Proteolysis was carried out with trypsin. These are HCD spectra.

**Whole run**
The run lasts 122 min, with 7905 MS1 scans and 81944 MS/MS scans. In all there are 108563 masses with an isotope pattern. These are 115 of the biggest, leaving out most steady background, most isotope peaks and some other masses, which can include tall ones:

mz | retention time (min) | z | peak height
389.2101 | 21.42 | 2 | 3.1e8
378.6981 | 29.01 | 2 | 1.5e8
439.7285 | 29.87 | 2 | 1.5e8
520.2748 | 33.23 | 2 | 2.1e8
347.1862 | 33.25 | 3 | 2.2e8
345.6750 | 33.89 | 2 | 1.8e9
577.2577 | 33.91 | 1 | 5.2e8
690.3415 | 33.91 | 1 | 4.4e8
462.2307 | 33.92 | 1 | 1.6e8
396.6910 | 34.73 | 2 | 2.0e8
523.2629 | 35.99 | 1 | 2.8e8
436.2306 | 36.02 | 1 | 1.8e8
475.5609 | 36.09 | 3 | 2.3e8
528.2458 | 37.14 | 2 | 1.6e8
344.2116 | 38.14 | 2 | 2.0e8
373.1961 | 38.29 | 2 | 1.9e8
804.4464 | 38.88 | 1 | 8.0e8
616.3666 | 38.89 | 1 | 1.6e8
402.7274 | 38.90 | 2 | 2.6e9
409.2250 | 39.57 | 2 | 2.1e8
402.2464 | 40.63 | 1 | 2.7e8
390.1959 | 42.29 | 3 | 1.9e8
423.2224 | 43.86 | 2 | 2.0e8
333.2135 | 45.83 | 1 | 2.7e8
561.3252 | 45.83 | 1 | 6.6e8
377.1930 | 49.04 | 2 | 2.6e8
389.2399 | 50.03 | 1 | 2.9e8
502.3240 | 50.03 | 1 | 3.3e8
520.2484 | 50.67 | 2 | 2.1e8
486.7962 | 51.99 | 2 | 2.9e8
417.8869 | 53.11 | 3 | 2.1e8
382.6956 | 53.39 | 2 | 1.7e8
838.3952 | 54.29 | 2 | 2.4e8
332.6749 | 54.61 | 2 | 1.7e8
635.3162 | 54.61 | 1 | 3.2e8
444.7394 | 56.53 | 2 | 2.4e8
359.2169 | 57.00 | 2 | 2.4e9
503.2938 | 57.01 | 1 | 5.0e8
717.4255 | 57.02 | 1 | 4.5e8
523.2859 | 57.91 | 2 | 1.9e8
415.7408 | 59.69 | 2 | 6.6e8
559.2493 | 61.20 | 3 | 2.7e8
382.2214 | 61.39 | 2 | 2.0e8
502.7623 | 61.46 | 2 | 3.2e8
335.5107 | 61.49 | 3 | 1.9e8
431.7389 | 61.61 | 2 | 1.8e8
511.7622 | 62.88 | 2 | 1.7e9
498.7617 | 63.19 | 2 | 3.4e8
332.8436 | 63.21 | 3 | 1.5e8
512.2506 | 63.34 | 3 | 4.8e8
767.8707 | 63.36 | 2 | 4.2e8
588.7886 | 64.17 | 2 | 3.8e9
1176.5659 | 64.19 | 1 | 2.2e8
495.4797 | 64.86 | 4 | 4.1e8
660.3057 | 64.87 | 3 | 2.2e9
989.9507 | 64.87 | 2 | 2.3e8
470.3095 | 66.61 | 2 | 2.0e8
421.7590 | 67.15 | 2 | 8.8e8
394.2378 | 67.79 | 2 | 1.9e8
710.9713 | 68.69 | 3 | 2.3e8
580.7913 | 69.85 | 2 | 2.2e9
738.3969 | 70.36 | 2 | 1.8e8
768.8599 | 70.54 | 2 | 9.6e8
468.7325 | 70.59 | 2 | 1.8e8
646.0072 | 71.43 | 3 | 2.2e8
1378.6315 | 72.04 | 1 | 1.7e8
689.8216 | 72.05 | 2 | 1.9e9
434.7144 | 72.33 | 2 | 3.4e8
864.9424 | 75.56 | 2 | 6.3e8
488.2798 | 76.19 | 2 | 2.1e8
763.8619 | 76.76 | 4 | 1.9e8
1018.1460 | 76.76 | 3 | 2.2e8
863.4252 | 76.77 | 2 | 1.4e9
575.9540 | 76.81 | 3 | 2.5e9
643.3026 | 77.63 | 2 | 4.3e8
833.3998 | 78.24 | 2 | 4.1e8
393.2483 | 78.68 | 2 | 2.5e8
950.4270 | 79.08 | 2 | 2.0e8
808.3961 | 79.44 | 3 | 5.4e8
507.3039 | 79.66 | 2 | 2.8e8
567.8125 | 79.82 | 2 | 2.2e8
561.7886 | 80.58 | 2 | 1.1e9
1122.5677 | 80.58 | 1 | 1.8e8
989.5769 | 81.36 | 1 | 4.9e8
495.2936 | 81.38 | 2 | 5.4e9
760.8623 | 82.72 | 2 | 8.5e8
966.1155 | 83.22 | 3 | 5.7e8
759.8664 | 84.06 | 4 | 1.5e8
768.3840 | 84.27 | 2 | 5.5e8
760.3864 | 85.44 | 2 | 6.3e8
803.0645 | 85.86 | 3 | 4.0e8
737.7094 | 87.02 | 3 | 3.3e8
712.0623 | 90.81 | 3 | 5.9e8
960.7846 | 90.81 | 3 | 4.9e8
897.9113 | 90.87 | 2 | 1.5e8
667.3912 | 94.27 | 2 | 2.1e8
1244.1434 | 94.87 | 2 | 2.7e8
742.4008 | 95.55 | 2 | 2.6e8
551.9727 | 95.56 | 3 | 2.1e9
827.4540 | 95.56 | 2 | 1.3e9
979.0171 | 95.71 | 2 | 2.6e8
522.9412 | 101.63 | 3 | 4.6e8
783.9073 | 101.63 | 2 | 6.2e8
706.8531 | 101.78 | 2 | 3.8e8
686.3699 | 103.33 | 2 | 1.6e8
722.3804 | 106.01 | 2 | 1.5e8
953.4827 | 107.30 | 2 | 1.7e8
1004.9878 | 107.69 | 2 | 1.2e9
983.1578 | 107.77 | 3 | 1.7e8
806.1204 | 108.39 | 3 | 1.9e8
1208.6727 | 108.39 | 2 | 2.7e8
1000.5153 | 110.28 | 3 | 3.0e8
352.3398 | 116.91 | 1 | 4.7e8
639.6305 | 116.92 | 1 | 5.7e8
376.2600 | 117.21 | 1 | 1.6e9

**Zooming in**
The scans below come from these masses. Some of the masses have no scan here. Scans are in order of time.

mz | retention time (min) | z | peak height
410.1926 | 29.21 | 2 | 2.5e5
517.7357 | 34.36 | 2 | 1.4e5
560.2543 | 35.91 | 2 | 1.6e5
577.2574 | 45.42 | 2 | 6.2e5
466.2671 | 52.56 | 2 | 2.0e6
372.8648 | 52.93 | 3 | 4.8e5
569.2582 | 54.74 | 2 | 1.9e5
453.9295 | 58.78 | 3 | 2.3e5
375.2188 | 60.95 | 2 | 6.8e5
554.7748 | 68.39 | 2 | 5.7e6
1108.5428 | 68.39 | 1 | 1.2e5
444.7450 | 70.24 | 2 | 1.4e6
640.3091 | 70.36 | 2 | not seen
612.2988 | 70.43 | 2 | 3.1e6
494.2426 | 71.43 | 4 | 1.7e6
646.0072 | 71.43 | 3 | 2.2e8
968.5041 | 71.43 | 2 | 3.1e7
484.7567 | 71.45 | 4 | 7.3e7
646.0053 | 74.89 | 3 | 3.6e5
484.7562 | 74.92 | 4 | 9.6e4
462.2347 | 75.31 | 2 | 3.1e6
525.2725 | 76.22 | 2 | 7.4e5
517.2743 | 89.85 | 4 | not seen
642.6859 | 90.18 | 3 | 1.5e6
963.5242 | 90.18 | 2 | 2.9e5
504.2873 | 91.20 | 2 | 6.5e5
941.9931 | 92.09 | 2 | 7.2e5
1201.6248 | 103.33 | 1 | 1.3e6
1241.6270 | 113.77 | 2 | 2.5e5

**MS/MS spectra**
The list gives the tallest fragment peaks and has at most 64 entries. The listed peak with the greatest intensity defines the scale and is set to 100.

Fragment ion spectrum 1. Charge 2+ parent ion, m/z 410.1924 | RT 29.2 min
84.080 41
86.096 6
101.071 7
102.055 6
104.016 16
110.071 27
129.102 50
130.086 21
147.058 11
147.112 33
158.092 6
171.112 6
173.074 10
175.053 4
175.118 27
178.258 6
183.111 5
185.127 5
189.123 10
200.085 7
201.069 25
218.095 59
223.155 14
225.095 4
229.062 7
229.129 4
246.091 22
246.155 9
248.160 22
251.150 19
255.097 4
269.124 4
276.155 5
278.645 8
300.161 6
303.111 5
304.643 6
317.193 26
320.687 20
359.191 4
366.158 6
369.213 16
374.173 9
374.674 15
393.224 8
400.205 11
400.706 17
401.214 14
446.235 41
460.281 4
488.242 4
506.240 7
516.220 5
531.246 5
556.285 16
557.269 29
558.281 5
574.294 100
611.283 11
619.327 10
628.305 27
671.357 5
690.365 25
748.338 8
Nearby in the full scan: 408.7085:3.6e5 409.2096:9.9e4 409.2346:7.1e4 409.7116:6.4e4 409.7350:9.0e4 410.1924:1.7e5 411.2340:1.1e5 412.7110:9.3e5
Peak annotations:
175.118: y1 +R
246.155: y2 +A
317.193: y3 +A
446.235: y4 +E
574.294: y5 +Q
748.338: y6 +C[+71.0371]
374.674: y6²⁺
246.091: b2 +AC[+71.0371]
158.092: y1-NH3
229.129: y2-NH3
556.285: y5-H2O
557.269: y5-NH3
278.645: y5-H2O²⁺
366.158: y6-NH3²⁺
218.095: a2
101.071: Imm-Q
102.055: Imm-E
Potential peptides: {"AC[+71.0371]QEAAR": "good, 90%"}

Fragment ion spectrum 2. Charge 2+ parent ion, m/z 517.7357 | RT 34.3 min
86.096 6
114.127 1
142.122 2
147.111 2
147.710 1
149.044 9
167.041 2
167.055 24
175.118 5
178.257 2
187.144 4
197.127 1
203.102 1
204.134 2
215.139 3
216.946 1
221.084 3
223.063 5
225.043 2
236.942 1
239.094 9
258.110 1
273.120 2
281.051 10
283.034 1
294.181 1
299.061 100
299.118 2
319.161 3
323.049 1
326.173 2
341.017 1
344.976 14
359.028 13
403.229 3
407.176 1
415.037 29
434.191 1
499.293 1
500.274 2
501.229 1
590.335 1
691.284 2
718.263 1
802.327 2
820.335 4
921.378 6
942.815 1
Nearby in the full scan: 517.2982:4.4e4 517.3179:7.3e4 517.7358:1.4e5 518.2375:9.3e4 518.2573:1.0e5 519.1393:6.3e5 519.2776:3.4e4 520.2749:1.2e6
Peak annotations:
147.111: y1 +K
204.134: y2 +G
319.161: y3 +N[Deamidated]
434.191: y4 +D
691.284: y6 +EQ
820.335: y7 +E
921.378: y8 +T
215.139: b2 +IT
802.327: y7-H2O
197.127: b2-H2O
326.173: b3-H2O
187.144: a2
86.096: Imm-L/I
Potential peptides: {"ITEEQDN[Deamidated]GK": "good, 90%"}

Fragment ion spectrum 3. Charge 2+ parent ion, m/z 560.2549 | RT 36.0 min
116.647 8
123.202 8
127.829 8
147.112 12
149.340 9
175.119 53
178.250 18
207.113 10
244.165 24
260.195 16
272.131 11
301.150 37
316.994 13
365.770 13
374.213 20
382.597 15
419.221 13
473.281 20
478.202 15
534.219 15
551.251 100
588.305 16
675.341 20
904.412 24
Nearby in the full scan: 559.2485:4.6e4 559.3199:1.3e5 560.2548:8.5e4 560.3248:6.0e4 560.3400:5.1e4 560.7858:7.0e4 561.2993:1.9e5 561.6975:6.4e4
Peak annotations:
175.119: y1 +R
374.213: y3 +AQ
473.281: y4 +V
588.305: y5 +D
675.341: y6 +S
904.412: y8 +ND
551.251: parent-H2O²⁺
Potential peptides: {"QSNDSDVAQR": "firm, 99%"}

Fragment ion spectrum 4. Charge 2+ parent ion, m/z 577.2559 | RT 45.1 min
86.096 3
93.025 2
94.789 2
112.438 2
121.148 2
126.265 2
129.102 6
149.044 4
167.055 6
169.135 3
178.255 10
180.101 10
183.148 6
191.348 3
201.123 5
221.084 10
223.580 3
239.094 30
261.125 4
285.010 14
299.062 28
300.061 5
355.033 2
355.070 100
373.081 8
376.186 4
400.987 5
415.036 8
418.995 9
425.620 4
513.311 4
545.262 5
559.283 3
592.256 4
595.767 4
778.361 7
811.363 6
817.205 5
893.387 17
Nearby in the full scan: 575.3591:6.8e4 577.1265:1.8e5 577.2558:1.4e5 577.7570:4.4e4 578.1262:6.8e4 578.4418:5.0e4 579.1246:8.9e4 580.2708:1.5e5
Peak annotations:
376.186: y4
592.256: y6 +ES
778.361: y8 +SV
893.387: y9 +D
261.125: b2 +LM[Oxidation]
129.102: y1-H2O
545.262: parent-CH4SO²⁺
86.096: Imm-L/I
Potential peptides: {"LM[Oxidation]DSVESN[Deamidated]GGK": "fair, 70%"}

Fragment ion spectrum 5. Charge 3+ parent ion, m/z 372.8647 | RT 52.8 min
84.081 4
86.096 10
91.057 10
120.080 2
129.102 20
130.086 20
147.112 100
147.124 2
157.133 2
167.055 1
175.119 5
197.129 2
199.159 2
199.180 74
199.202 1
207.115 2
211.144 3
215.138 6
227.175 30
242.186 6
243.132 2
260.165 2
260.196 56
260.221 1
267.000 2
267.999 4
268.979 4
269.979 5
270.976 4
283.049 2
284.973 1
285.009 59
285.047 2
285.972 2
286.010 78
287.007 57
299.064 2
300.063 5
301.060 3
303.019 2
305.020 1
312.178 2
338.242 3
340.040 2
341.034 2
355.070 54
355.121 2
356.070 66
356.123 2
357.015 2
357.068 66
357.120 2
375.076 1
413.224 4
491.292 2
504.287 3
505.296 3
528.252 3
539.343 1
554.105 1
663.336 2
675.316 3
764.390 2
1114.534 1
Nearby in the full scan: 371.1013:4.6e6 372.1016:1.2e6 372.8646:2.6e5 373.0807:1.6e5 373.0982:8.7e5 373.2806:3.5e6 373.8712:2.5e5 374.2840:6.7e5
Peak annotations:
175.119: y1 +R
312.178: y2 +H
413.224: y3 +T
207.115: y3²⁺
528.252: y4 +D
675.316: y5 +F
84.081: Imm-K-NH3
86.096: Imm-L/I
120.080: Imm-F
Potential peptides: {"AKELFDTHR": "good, 90%"}

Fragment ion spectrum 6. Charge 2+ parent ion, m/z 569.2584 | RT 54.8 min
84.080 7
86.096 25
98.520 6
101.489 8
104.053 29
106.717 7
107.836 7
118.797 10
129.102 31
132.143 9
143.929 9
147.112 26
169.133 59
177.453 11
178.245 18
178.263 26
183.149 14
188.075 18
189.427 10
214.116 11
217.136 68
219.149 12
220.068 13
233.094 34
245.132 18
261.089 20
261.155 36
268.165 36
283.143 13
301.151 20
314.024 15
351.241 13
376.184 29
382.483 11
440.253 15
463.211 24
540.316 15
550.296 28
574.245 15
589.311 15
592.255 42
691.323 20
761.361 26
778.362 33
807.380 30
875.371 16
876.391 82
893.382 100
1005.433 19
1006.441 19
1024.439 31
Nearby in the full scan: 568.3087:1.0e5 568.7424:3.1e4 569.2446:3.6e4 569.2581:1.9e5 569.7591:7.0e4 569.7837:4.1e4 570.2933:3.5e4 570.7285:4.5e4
Peak annotations:
147.112: y1 +K
261.155: y3 +GG
376.184: y4 +N[Deamidated]
463.211: y5 +S
592.255: y6 +E
691.323: y7 +V
778.362: y8 +S
893.382: y9 +D
245.132: b2 +LM
129.102: y1-H2O
574.245: y6-H2O
875.371: y9-H2O
217.136: a2
84.080: Imm-K-NH3
86.096: Imm-L/I
104.053: Imm-M
Potential peptides: {"LMDSVESN[Deamidated]GGK": "firm, 99%"}

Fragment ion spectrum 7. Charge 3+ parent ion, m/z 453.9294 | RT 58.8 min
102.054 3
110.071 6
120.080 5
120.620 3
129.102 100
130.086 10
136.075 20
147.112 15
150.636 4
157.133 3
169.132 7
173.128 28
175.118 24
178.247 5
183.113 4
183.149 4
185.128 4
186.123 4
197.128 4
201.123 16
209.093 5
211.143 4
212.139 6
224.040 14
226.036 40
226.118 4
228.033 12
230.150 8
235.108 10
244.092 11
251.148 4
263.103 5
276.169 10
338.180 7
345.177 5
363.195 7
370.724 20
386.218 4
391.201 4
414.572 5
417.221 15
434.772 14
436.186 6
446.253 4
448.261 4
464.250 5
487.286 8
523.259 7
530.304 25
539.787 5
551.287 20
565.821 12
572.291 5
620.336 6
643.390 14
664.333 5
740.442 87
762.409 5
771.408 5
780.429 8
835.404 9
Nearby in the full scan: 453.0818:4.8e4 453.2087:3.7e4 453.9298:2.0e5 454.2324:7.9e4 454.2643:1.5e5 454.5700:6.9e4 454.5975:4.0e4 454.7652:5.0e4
Peak annotations:
175.118: y1 +R
417.221: y3 +NQ
530.304: y4 +I
643.390: y5 +L
740.442: y6 +P
370.724: y6²⁺
434.772: y7²⁺ +K
565.821: y9²⁺ +DF
230.150: b2 +TK
345.177: b3 +D
620.336: b5 +FK
212.139: b2-H2O
120.080: Imm-F
Potential peptides: {"TKDFKPLINQR": "firm, 99%"}

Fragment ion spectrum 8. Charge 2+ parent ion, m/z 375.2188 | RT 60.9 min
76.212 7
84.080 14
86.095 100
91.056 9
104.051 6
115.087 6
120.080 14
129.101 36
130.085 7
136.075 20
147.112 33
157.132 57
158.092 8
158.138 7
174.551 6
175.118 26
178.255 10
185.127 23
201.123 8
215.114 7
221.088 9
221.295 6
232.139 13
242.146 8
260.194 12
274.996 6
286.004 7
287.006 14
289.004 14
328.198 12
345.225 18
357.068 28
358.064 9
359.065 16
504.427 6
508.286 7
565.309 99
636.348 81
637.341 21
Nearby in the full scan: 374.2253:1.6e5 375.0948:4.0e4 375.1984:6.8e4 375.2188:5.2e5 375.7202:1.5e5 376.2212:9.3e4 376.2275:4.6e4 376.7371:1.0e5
Peak annotations:
175.118: y1 +R
232.139: y2 +G
345.225: y3 +I
508.286: y4 +Y
565.309: y5 +G
636.348: y6 +A
185.127: b2 +LA
242.146: b3 +G
158.092: y1-NH3
215.114: y2-NH3
328.198: y3-NH3
157.132: a2
86.095: Imm-L/I
136.075: Imm-Y
158.138: a2+i
Potential peptides: {"LAGYIGR": "good, 95%"}

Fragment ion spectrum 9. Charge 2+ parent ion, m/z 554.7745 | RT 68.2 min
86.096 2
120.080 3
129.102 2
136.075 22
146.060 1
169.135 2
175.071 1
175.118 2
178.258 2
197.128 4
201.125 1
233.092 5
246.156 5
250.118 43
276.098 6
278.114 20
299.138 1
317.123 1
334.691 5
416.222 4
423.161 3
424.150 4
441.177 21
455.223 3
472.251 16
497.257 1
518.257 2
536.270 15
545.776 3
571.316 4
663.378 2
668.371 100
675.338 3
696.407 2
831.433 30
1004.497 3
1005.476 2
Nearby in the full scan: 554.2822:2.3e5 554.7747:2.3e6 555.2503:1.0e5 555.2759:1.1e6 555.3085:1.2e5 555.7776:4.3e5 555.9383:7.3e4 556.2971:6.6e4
Peak annotations:
175.118: y1 +R
246.156: y2 +A
472.251: y4 +PE
571.316: y5 +V
668.371: y6 +P
334.691: y6²⁺
831.433: y7 +Y
416.222: y7²⁺
278.114: b2 +NY
441.177: b3 +Y
455.223: y4-NH3
423.161: b3-H2O
424.150: b3-NH3
250.118: a2
545.776: parent-H2O²⁺
169.135: internal-PV-CO
197.128: internal-PV
136.075: Imm-Y
Potential peptides: {"NYYPVPEAR": "firm, 99%"}

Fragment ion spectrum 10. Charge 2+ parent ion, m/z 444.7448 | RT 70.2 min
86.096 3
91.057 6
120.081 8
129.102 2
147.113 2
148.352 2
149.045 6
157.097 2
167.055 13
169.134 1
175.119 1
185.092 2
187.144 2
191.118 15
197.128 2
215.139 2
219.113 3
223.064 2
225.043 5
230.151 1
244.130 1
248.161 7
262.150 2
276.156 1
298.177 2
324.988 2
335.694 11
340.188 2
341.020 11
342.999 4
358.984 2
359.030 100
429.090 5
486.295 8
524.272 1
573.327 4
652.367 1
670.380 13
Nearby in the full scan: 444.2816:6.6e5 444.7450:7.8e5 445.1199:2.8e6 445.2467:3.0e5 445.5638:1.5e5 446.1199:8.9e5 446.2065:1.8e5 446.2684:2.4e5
Peak annotations:
147.113: y1 +K
276.156: y2 +E
486.295: y4 +PI
573.327: y5 +S
670.380: y6 +P
335.694: y6²⁺
219.113: b2 +AF
129.102: y1-H2O
652.367: y6-H2O
191.118: a2
298.177: internal-SPI
340.188: internal-PIE
524.272: internal-PSPIE
86.096: Imm-L/I
120.081: Imm-F
Potential peptides: {"AFPSPIEK": "firm, 99%"}

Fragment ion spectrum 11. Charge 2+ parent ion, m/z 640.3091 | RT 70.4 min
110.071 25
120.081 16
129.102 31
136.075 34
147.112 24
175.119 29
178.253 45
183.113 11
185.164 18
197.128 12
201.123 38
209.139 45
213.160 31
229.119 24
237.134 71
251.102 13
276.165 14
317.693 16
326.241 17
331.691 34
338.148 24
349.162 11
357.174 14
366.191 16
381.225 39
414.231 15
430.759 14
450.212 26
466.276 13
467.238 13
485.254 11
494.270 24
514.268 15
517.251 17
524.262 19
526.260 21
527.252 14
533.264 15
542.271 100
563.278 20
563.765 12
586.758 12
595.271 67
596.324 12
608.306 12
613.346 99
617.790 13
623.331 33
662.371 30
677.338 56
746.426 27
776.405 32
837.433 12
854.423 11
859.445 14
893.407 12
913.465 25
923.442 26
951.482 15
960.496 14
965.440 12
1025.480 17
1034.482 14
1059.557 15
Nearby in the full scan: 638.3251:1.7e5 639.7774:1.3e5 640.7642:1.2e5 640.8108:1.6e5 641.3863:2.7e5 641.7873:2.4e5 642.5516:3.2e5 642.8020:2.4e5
Peak annotations:
175.119: y1 +R
349.162: y2 +C[+71.0371]
450.212: y3 +T
677.338: y5 +NI
776.405: y6 +V
923.442: y7 +M[+15.9949]
526.260: y8²⁺ +Q
229.119: b2 +DL
357.174: b3 +Q
859.445: y7-CH4SO
1034.482: y8-NH3
517.251: y8-H2O²⁺
201.123: a2
608.306: parent-CH4SO²⁺
Potential peptides: {"DLQM[+15.9949]VNITC[+71.0371]R": "good, 90%"}

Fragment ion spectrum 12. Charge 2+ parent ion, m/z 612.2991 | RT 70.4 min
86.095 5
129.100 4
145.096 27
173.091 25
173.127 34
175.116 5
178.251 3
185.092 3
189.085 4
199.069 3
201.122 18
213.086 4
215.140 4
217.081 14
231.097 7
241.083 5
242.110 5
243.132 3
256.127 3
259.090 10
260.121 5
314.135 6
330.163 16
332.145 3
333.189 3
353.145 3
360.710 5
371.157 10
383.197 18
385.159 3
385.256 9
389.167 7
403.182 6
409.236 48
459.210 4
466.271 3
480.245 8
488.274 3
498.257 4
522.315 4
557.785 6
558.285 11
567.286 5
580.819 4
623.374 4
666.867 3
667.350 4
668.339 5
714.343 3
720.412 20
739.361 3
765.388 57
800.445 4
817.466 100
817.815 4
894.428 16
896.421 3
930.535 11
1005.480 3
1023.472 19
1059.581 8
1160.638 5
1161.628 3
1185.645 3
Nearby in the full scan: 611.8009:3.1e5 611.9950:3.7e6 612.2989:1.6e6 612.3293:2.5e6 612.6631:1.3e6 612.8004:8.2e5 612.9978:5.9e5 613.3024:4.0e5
Peak annotations:
175.116: y1 +R
333.189: y3 +AS
567.286: y5 +SF
668.339: y6 +T
765.388: y7 +P
383.197: y7²⁺
894.428: y8 +E
1023.472: y9 +E
201.122: b2 +SL
330.163: b3 +E
459.210: b4 +E
1005.480: y9-H2O
173.127: a2
86.095: Imm-L/I
Potential peptides: {"SLEEPTSFASR": "firm, 99%"}

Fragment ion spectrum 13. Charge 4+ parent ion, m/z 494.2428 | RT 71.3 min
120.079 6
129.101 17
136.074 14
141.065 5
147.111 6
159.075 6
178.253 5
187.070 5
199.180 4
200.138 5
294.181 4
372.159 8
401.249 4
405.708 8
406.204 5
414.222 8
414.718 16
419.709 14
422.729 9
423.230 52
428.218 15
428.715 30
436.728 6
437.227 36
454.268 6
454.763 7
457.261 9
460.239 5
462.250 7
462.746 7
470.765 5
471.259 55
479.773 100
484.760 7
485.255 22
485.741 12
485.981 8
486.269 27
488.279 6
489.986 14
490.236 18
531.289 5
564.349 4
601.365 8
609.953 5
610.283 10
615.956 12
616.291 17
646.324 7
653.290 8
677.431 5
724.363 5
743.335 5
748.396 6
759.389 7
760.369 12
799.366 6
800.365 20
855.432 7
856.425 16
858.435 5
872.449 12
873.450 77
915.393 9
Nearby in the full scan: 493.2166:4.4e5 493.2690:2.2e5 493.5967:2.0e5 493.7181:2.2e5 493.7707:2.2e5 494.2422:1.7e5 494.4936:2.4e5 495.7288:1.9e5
Peak annotations: no ion series assigned
Potential peptides: no reliable match

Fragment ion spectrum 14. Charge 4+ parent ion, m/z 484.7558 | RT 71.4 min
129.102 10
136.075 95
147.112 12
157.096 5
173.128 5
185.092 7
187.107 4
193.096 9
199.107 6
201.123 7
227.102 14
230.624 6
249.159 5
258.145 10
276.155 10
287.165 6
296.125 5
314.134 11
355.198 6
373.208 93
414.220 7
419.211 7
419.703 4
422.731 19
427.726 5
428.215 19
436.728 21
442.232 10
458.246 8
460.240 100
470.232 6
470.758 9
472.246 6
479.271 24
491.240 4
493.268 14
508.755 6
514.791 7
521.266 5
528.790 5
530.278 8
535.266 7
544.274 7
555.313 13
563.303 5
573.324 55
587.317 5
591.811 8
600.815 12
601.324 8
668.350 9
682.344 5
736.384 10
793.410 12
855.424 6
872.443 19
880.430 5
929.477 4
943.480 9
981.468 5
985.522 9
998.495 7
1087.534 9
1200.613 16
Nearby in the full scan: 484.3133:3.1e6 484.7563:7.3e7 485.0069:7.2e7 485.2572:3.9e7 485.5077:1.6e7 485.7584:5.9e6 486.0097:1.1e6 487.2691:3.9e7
Peak annotations:
147.112: y1 +K
276.155: y2 +E
373.208: y3 +P
187.107: y3²⁺
460.240: y4 +S
230.624: y4²⁺
573.324: y5 +L
287.165: y5²⁺
736.384: y6 +Y
793.410: y7 +G
880.430: y8 +S
872.443: b8
436.728: b8²⁺
985.522: b9 +I
493.268: b9²⁺
528.790: b10²⁺ +A
1200.613: b12 +SG
600.815: b12²⁺
682.344: b13²⁺ +Y
129.102: y1-H2O
258.145: y2-H2O
355.198: y3-H2O
442.232: y4-H2O
555.313: y5-H2O
855.424: b8-NH3
427.726: b8-H2O²⁺
428.215: b8-NH3²⁺
563.303: b11-H2O²⁺
591.811: b12-H2O²⁺
157.096: internal-SP-CO
173.128: internal-LS-CO
185.092: internal-SP
199.107: internal-PE-CO
201.123: internal-LS
227.102: internal-PE
296.125: internal-SPE-H2O
314.134: internal-SPE
136.075: Imm-Y
Potential peptides: {"KGSKEDNLIASGYLSPEK": "firm, 99%"}

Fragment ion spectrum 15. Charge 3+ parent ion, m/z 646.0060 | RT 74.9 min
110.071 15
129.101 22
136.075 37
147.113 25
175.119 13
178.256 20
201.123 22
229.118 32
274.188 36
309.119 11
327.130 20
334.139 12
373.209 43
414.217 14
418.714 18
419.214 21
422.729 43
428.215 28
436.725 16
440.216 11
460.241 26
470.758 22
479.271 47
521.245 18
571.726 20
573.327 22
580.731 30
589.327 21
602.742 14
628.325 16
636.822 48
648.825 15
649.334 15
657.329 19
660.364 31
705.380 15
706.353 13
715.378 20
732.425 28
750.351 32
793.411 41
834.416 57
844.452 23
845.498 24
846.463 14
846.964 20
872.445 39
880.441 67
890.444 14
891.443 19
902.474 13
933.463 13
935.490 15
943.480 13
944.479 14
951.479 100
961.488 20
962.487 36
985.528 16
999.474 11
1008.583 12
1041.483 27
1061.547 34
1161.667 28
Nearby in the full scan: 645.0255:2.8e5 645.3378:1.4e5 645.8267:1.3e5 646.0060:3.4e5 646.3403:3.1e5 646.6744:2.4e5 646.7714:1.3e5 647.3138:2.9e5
Same neutral mass as scan 14, in a different charge state, but 3 min later. The peaks in common include that scan's b8²⁺, b9, y1, y3, y4, y5, y7 and y8.
Peak annotations:
147.113: y1 +K
373.209: y3 +PE
460.241: y4 +S
573.327: y5 +L
793.411: y7 +GY
880.441: y8 +S
951.479: y9 +A
589.327: y11²⁺ +LI
872.445: b8
436.725: b8²⁺
985.528: b9 +I
129.101: y1-H2O
933.463: y9-H2O
428.215: b8-NH3²⁺
844.452: a8
136.075: Imm-Y
Potential peptides: {"KGSKEDNLIASGYLSPEK": "firm, 99%"}

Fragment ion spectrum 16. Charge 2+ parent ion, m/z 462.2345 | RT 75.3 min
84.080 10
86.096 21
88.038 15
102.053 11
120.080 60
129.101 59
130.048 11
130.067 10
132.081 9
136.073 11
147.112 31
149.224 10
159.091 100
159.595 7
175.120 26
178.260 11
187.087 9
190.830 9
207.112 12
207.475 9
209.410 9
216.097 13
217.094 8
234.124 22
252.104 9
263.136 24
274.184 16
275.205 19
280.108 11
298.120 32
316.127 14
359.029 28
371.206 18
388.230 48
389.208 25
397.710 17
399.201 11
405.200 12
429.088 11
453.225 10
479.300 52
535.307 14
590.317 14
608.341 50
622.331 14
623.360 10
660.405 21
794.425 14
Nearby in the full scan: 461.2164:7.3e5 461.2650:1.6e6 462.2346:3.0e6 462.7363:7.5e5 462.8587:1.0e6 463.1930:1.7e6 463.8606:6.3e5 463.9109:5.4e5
Peak annotations:
147.112: y1 +K
275.205: y2 +K
479.300: y4 +GF
608.341: y5 +E
794.425: y6 +W
397.710: y6²⁺
130.048: b1 +[Acetyl]-S
316.127: b2 +W
129.101: y1-H2O
590.317: y5-H2O
389.208: y6-NH3²⁺
298.120: b2-H2O
102.053: a1
453.225: parent-H2O²⁺
84.080: Imm-K-NH3
120.080: Imm-F
159.091: Imm-W
Potential peptides: {"[Acetyl]-SWEGFKK": "firm, 98%"}

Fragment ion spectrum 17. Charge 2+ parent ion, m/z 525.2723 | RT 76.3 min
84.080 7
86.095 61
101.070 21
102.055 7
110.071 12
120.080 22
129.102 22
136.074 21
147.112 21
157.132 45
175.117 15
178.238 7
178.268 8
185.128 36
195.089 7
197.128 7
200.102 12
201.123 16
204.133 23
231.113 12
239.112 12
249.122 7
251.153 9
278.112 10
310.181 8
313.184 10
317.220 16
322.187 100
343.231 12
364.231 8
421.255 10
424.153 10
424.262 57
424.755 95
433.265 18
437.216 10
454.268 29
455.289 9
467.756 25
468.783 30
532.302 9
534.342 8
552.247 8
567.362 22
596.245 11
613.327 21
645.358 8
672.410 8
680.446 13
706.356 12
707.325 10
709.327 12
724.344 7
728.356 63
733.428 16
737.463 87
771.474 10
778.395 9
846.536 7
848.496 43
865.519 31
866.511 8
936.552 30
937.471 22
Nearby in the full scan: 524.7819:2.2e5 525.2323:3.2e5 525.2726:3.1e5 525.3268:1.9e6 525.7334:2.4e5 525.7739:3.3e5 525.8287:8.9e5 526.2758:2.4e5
Peak annotations:
175.117: y1 +R
322.187: y2 +F
437.216: y3 +D
552.247: y4 +D
778.395: y6 +LI
467.756: y7²⁺ +R
613.327: b5
728.356: b6 +D
86.095: Imm-L/I
120.080: Imm-F
Potential peptides: {"DRLIDDFR": "firm, 98%"}

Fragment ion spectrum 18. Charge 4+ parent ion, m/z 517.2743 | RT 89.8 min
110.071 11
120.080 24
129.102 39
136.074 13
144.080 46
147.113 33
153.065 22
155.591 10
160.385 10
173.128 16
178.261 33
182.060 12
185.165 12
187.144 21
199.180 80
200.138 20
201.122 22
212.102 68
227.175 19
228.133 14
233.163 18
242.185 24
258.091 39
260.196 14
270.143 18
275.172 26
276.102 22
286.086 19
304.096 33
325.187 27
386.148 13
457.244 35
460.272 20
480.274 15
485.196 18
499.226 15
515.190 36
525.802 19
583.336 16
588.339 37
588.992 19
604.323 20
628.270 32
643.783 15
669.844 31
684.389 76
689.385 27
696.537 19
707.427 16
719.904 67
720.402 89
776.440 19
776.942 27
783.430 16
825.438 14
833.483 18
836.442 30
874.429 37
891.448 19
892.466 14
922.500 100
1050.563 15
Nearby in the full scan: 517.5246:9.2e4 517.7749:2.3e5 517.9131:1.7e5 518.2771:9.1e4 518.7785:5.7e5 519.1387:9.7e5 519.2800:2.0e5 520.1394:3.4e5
Peak annotations:
147.113: y1 +K
260.196: y2 +L
460.272: y4 +EA
825.438: y7 +HID
922.500: y8 +P
525.802: y9²⁺ +K
684.389: y12²⁺ +GFI
719.904: y13²⁺ +A
480.274: y13³⁺
776.440: y14²⁺ +I
833.483: y15²⁺ +N
588.339: y16³⁺ +P
304.096: b2 +EC[+71.0371]
515.190: b4 +PN
628.270: b5 +I
129.102: y1-H2O
242.185: y2-H2O
286.086: b2-H2O
276.102: a2
325.187: internal-PNI
386.148: internal-C[+71.0371]PN
110.071: Imm-H
120.080: Imm-F
720.402: y13²⁺+i
776.942: y14²⁺+i
Potential peptides: {"EC[+71.0371]PNIAGFIKPHIDEALK": "good, 90%"}

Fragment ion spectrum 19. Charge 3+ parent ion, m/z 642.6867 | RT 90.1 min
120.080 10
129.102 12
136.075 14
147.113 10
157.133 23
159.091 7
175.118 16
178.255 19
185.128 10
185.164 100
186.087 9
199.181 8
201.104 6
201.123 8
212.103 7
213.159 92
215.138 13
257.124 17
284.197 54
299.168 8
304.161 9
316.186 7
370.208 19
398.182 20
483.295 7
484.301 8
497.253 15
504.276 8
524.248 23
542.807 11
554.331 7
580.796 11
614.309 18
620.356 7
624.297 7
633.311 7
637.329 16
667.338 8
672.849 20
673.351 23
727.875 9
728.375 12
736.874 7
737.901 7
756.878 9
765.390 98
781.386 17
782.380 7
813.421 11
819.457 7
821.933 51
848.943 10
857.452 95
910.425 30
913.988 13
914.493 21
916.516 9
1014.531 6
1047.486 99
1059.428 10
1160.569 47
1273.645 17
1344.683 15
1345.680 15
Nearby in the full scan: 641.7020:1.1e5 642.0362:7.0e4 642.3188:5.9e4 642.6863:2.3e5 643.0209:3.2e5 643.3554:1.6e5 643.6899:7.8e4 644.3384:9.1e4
Peak annotations:
175.118: y1 +R
304.161: y2 +E
504.276: y4 +TV
667.338: y5 +Y
781.386: y6 +N
910.425: y7 +E
1047.486: y8 +H
524.248: y8²⁺
1160.569: y9 +I
580.796: y9²⁺
1273.645: y10 +L
637.329: y10²⁺
1344.683: y11 +A
672.849: y11²⁺
736.874: y12²⁺ +Q
765.390: y13²⁺ +G
821.933: y14²⁺ +I
857.452: y15²⁺ +A
913.988: y16²⁺ +L
213.159: b2 +VL
284.197: b3 +A
727.875: y12-H2O²⁺
728.375: y12-NH3²⁺
756.878: y13-NH3²⁺
813.421: y14-NH3²⁺
848.943: y15-NH3²⁺
185.164: a2
157.133: internal-LA-CO
185.128: internal-LA
186.087: internal-GQ
201.123: internal-TV
257.124: internal-GQA
299.168: internal-IGQ
370.208: internal-AIGQ
136.075: Imm-Y
673.351: y11²⁺+i
914.493: y16²⁺+i
1345.680: y11+i
Potential peptides: {"VLAIGQALIHENYTVER": "firm, 99%"}

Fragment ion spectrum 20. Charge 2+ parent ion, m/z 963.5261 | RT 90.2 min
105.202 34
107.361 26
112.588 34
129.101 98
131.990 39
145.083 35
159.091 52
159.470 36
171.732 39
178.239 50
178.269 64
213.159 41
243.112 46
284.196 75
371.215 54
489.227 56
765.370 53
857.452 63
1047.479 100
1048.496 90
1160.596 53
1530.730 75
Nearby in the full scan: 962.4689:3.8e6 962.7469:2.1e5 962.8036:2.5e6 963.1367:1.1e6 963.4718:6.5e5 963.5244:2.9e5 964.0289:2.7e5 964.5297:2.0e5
The same neutral mass as scan 19, in a different charge state and at about the same time. Recurring here: scan 19's b2, b3, y8 and y15²⁺.
Peak annotations:
1047.479: y8
857.452: y15²⁺
213.159: b2 +VL
284.196: b3 +A
Potential peptides: {"VLAIGQALIHENYTVER": "tentative, 60%"}

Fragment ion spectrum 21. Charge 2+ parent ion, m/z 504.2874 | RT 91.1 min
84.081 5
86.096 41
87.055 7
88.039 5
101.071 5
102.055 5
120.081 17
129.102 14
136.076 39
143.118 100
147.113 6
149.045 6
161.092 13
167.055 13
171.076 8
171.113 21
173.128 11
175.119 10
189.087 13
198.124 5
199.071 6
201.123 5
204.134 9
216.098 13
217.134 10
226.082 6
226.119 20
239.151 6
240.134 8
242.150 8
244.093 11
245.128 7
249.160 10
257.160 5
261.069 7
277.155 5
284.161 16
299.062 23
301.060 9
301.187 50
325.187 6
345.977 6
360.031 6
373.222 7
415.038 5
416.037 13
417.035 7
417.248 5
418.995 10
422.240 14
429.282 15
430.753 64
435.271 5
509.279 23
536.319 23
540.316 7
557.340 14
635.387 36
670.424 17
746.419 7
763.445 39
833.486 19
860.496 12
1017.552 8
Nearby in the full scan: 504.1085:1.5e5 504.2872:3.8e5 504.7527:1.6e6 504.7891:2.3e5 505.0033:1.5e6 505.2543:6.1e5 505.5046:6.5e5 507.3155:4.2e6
Peak annotations:
175.119: y1 +R
435.271: y3 +FI
536.319: y4 +T
635.387: y5 +V
763.445: y6 +Q
860.496: y7 +P
430.753: y7²⁺
245.128: b2 +FP
746.419: y6-NH3
373.222: y6-H2O²⁺
422.240: y7-NH3²⁺
217.134: a2
325.187: internal-PQV
86.096: Imm-L/I
101.071: Imm-Q
120.081: Imm-F
Potential peptides: {"FPQVTFIR": "firm, 99%"}

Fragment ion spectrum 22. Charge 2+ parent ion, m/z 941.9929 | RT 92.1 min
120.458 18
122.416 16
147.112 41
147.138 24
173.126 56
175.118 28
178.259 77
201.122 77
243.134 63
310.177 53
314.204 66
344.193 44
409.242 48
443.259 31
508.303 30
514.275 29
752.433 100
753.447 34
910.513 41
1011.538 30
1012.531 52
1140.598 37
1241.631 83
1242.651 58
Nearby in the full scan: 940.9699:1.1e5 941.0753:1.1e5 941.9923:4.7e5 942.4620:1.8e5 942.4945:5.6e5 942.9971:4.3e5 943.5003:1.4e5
Peak annotations:
147.112: y1 +K
310.177: y2 +Y
409.242: y3 +V
508.303: y4 +V
752.433: y6 +PF
910.513: y8 +GT
1011.538: y9 +T
1140.598: y10 +E
1241.631: y11 +T
201.122: b2 +SI
314.204: b3 +L
443.259: b4 +E
514.275: b5 +A
173.126: a2
243.134: internal-LE
344.193: internal-PFV
Potential peptides: {"SILEAQTETGTPFVVYK": "firm, 99%"}

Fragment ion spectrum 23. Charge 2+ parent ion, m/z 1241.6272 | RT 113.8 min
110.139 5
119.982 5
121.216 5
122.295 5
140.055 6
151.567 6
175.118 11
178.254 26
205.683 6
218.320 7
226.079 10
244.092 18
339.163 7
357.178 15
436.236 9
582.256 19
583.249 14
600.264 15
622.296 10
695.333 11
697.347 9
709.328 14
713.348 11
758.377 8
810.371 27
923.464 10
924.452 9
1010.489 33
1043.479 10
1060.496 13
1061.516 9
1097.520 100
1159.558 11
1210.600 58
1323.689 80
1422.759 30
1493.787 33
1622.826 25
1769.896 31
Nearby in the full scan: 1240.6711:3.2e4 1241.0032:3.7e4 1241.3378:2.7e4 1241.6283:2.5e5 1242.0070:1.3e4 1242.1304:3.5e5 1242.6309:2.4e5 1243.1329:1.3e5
Peak annotations:
175.118: y1 +R
436.236: y3 +FN
622.296: y5 +GE
709.328: y6 +S
810.371: y7 +T
923.464: y8 +L
1010.489: y9 +S
1097.520: y10 +S
1210.600: y11 +I
1323.689: y12 +L
1422.759: y13 +V
1493.787: y14 +A
1622.826: y15 +E
1769.896: y16 +F
244.092: b2 +EN
357.178: b3 +L
600.264: b5 +NE
713.348: b6 +L
1060.496: b9 +FEA
1159.558: b10 +V
226.079: b2-H2O
339.163: b3-H2O
582.256: b5-H2O
695.333: b6-H2O
1043.479: b9-NH3
Potential peptides: {"ENLNELFEAVLISSLTSGEFNR": "firm, 99%"}

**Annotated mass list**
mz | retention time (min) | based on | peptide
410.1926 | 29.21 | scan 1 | AC[+71.0371]QEAAR
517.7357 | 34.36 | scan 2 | ITEEQDN[Deamidated]GK
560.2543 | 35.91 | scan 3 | QSNDSDVAQR
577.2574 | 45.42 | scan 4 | LM[Oxidation]DSVESN[Deamidated]GGK (uncertain)
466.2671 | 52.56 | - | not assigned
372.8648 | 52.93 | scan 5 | AKELFDTHR
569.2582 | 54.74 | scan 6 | LMDSVESN[Deamidated]GGK
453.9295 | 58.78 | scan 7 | TKDFKPLINQR
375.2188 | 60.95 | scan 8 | LAGYIGR
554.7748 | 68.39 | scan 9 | NYYPVPEAR
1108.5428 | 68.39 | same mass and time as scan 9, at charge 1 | NYYPVPEAR
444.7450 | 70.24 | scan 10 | AFPSPIEK
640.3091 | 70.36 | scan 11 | DLQM[+15.9949]VNITC[+71.0371]R
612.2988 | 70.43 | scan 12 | SLEEPTSFASR
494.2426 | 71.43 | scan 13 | not assigned
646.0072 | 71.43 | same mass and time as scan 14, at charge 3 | KGSKEDNLIASGYLSPEK
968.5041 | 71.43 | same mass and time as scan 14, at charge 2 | KGSKEDNLIASGYLSPEK
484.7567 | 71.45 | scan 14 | KGSKEDNLIASGYLSPEK
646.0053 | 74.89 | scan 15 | KGSKEDNLIASGYLSPEK
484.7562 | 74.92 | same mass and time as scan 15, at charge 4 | KGSKEDNLIASGYLSPEK
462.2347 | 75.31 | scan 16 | [Acetyl]-SWEGFKK
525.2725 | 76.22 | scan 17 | DRLIDDFR
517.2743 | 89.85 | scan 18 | EC[+71.0371]PNIAGFIKPHIDEALK
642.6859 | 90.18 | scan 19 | VLAIGQALIHENYTVER
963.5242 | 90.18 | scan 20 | VLAIGQALIHENYTVER (uncertain)
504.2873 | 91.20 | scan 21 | FPQVTFIR
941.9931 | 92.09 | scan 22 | SILEAQTETGTPFVVYK
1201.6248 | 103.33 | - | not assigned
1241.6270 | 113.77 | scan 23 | ENLNELFEAVLISSLTSGEFNR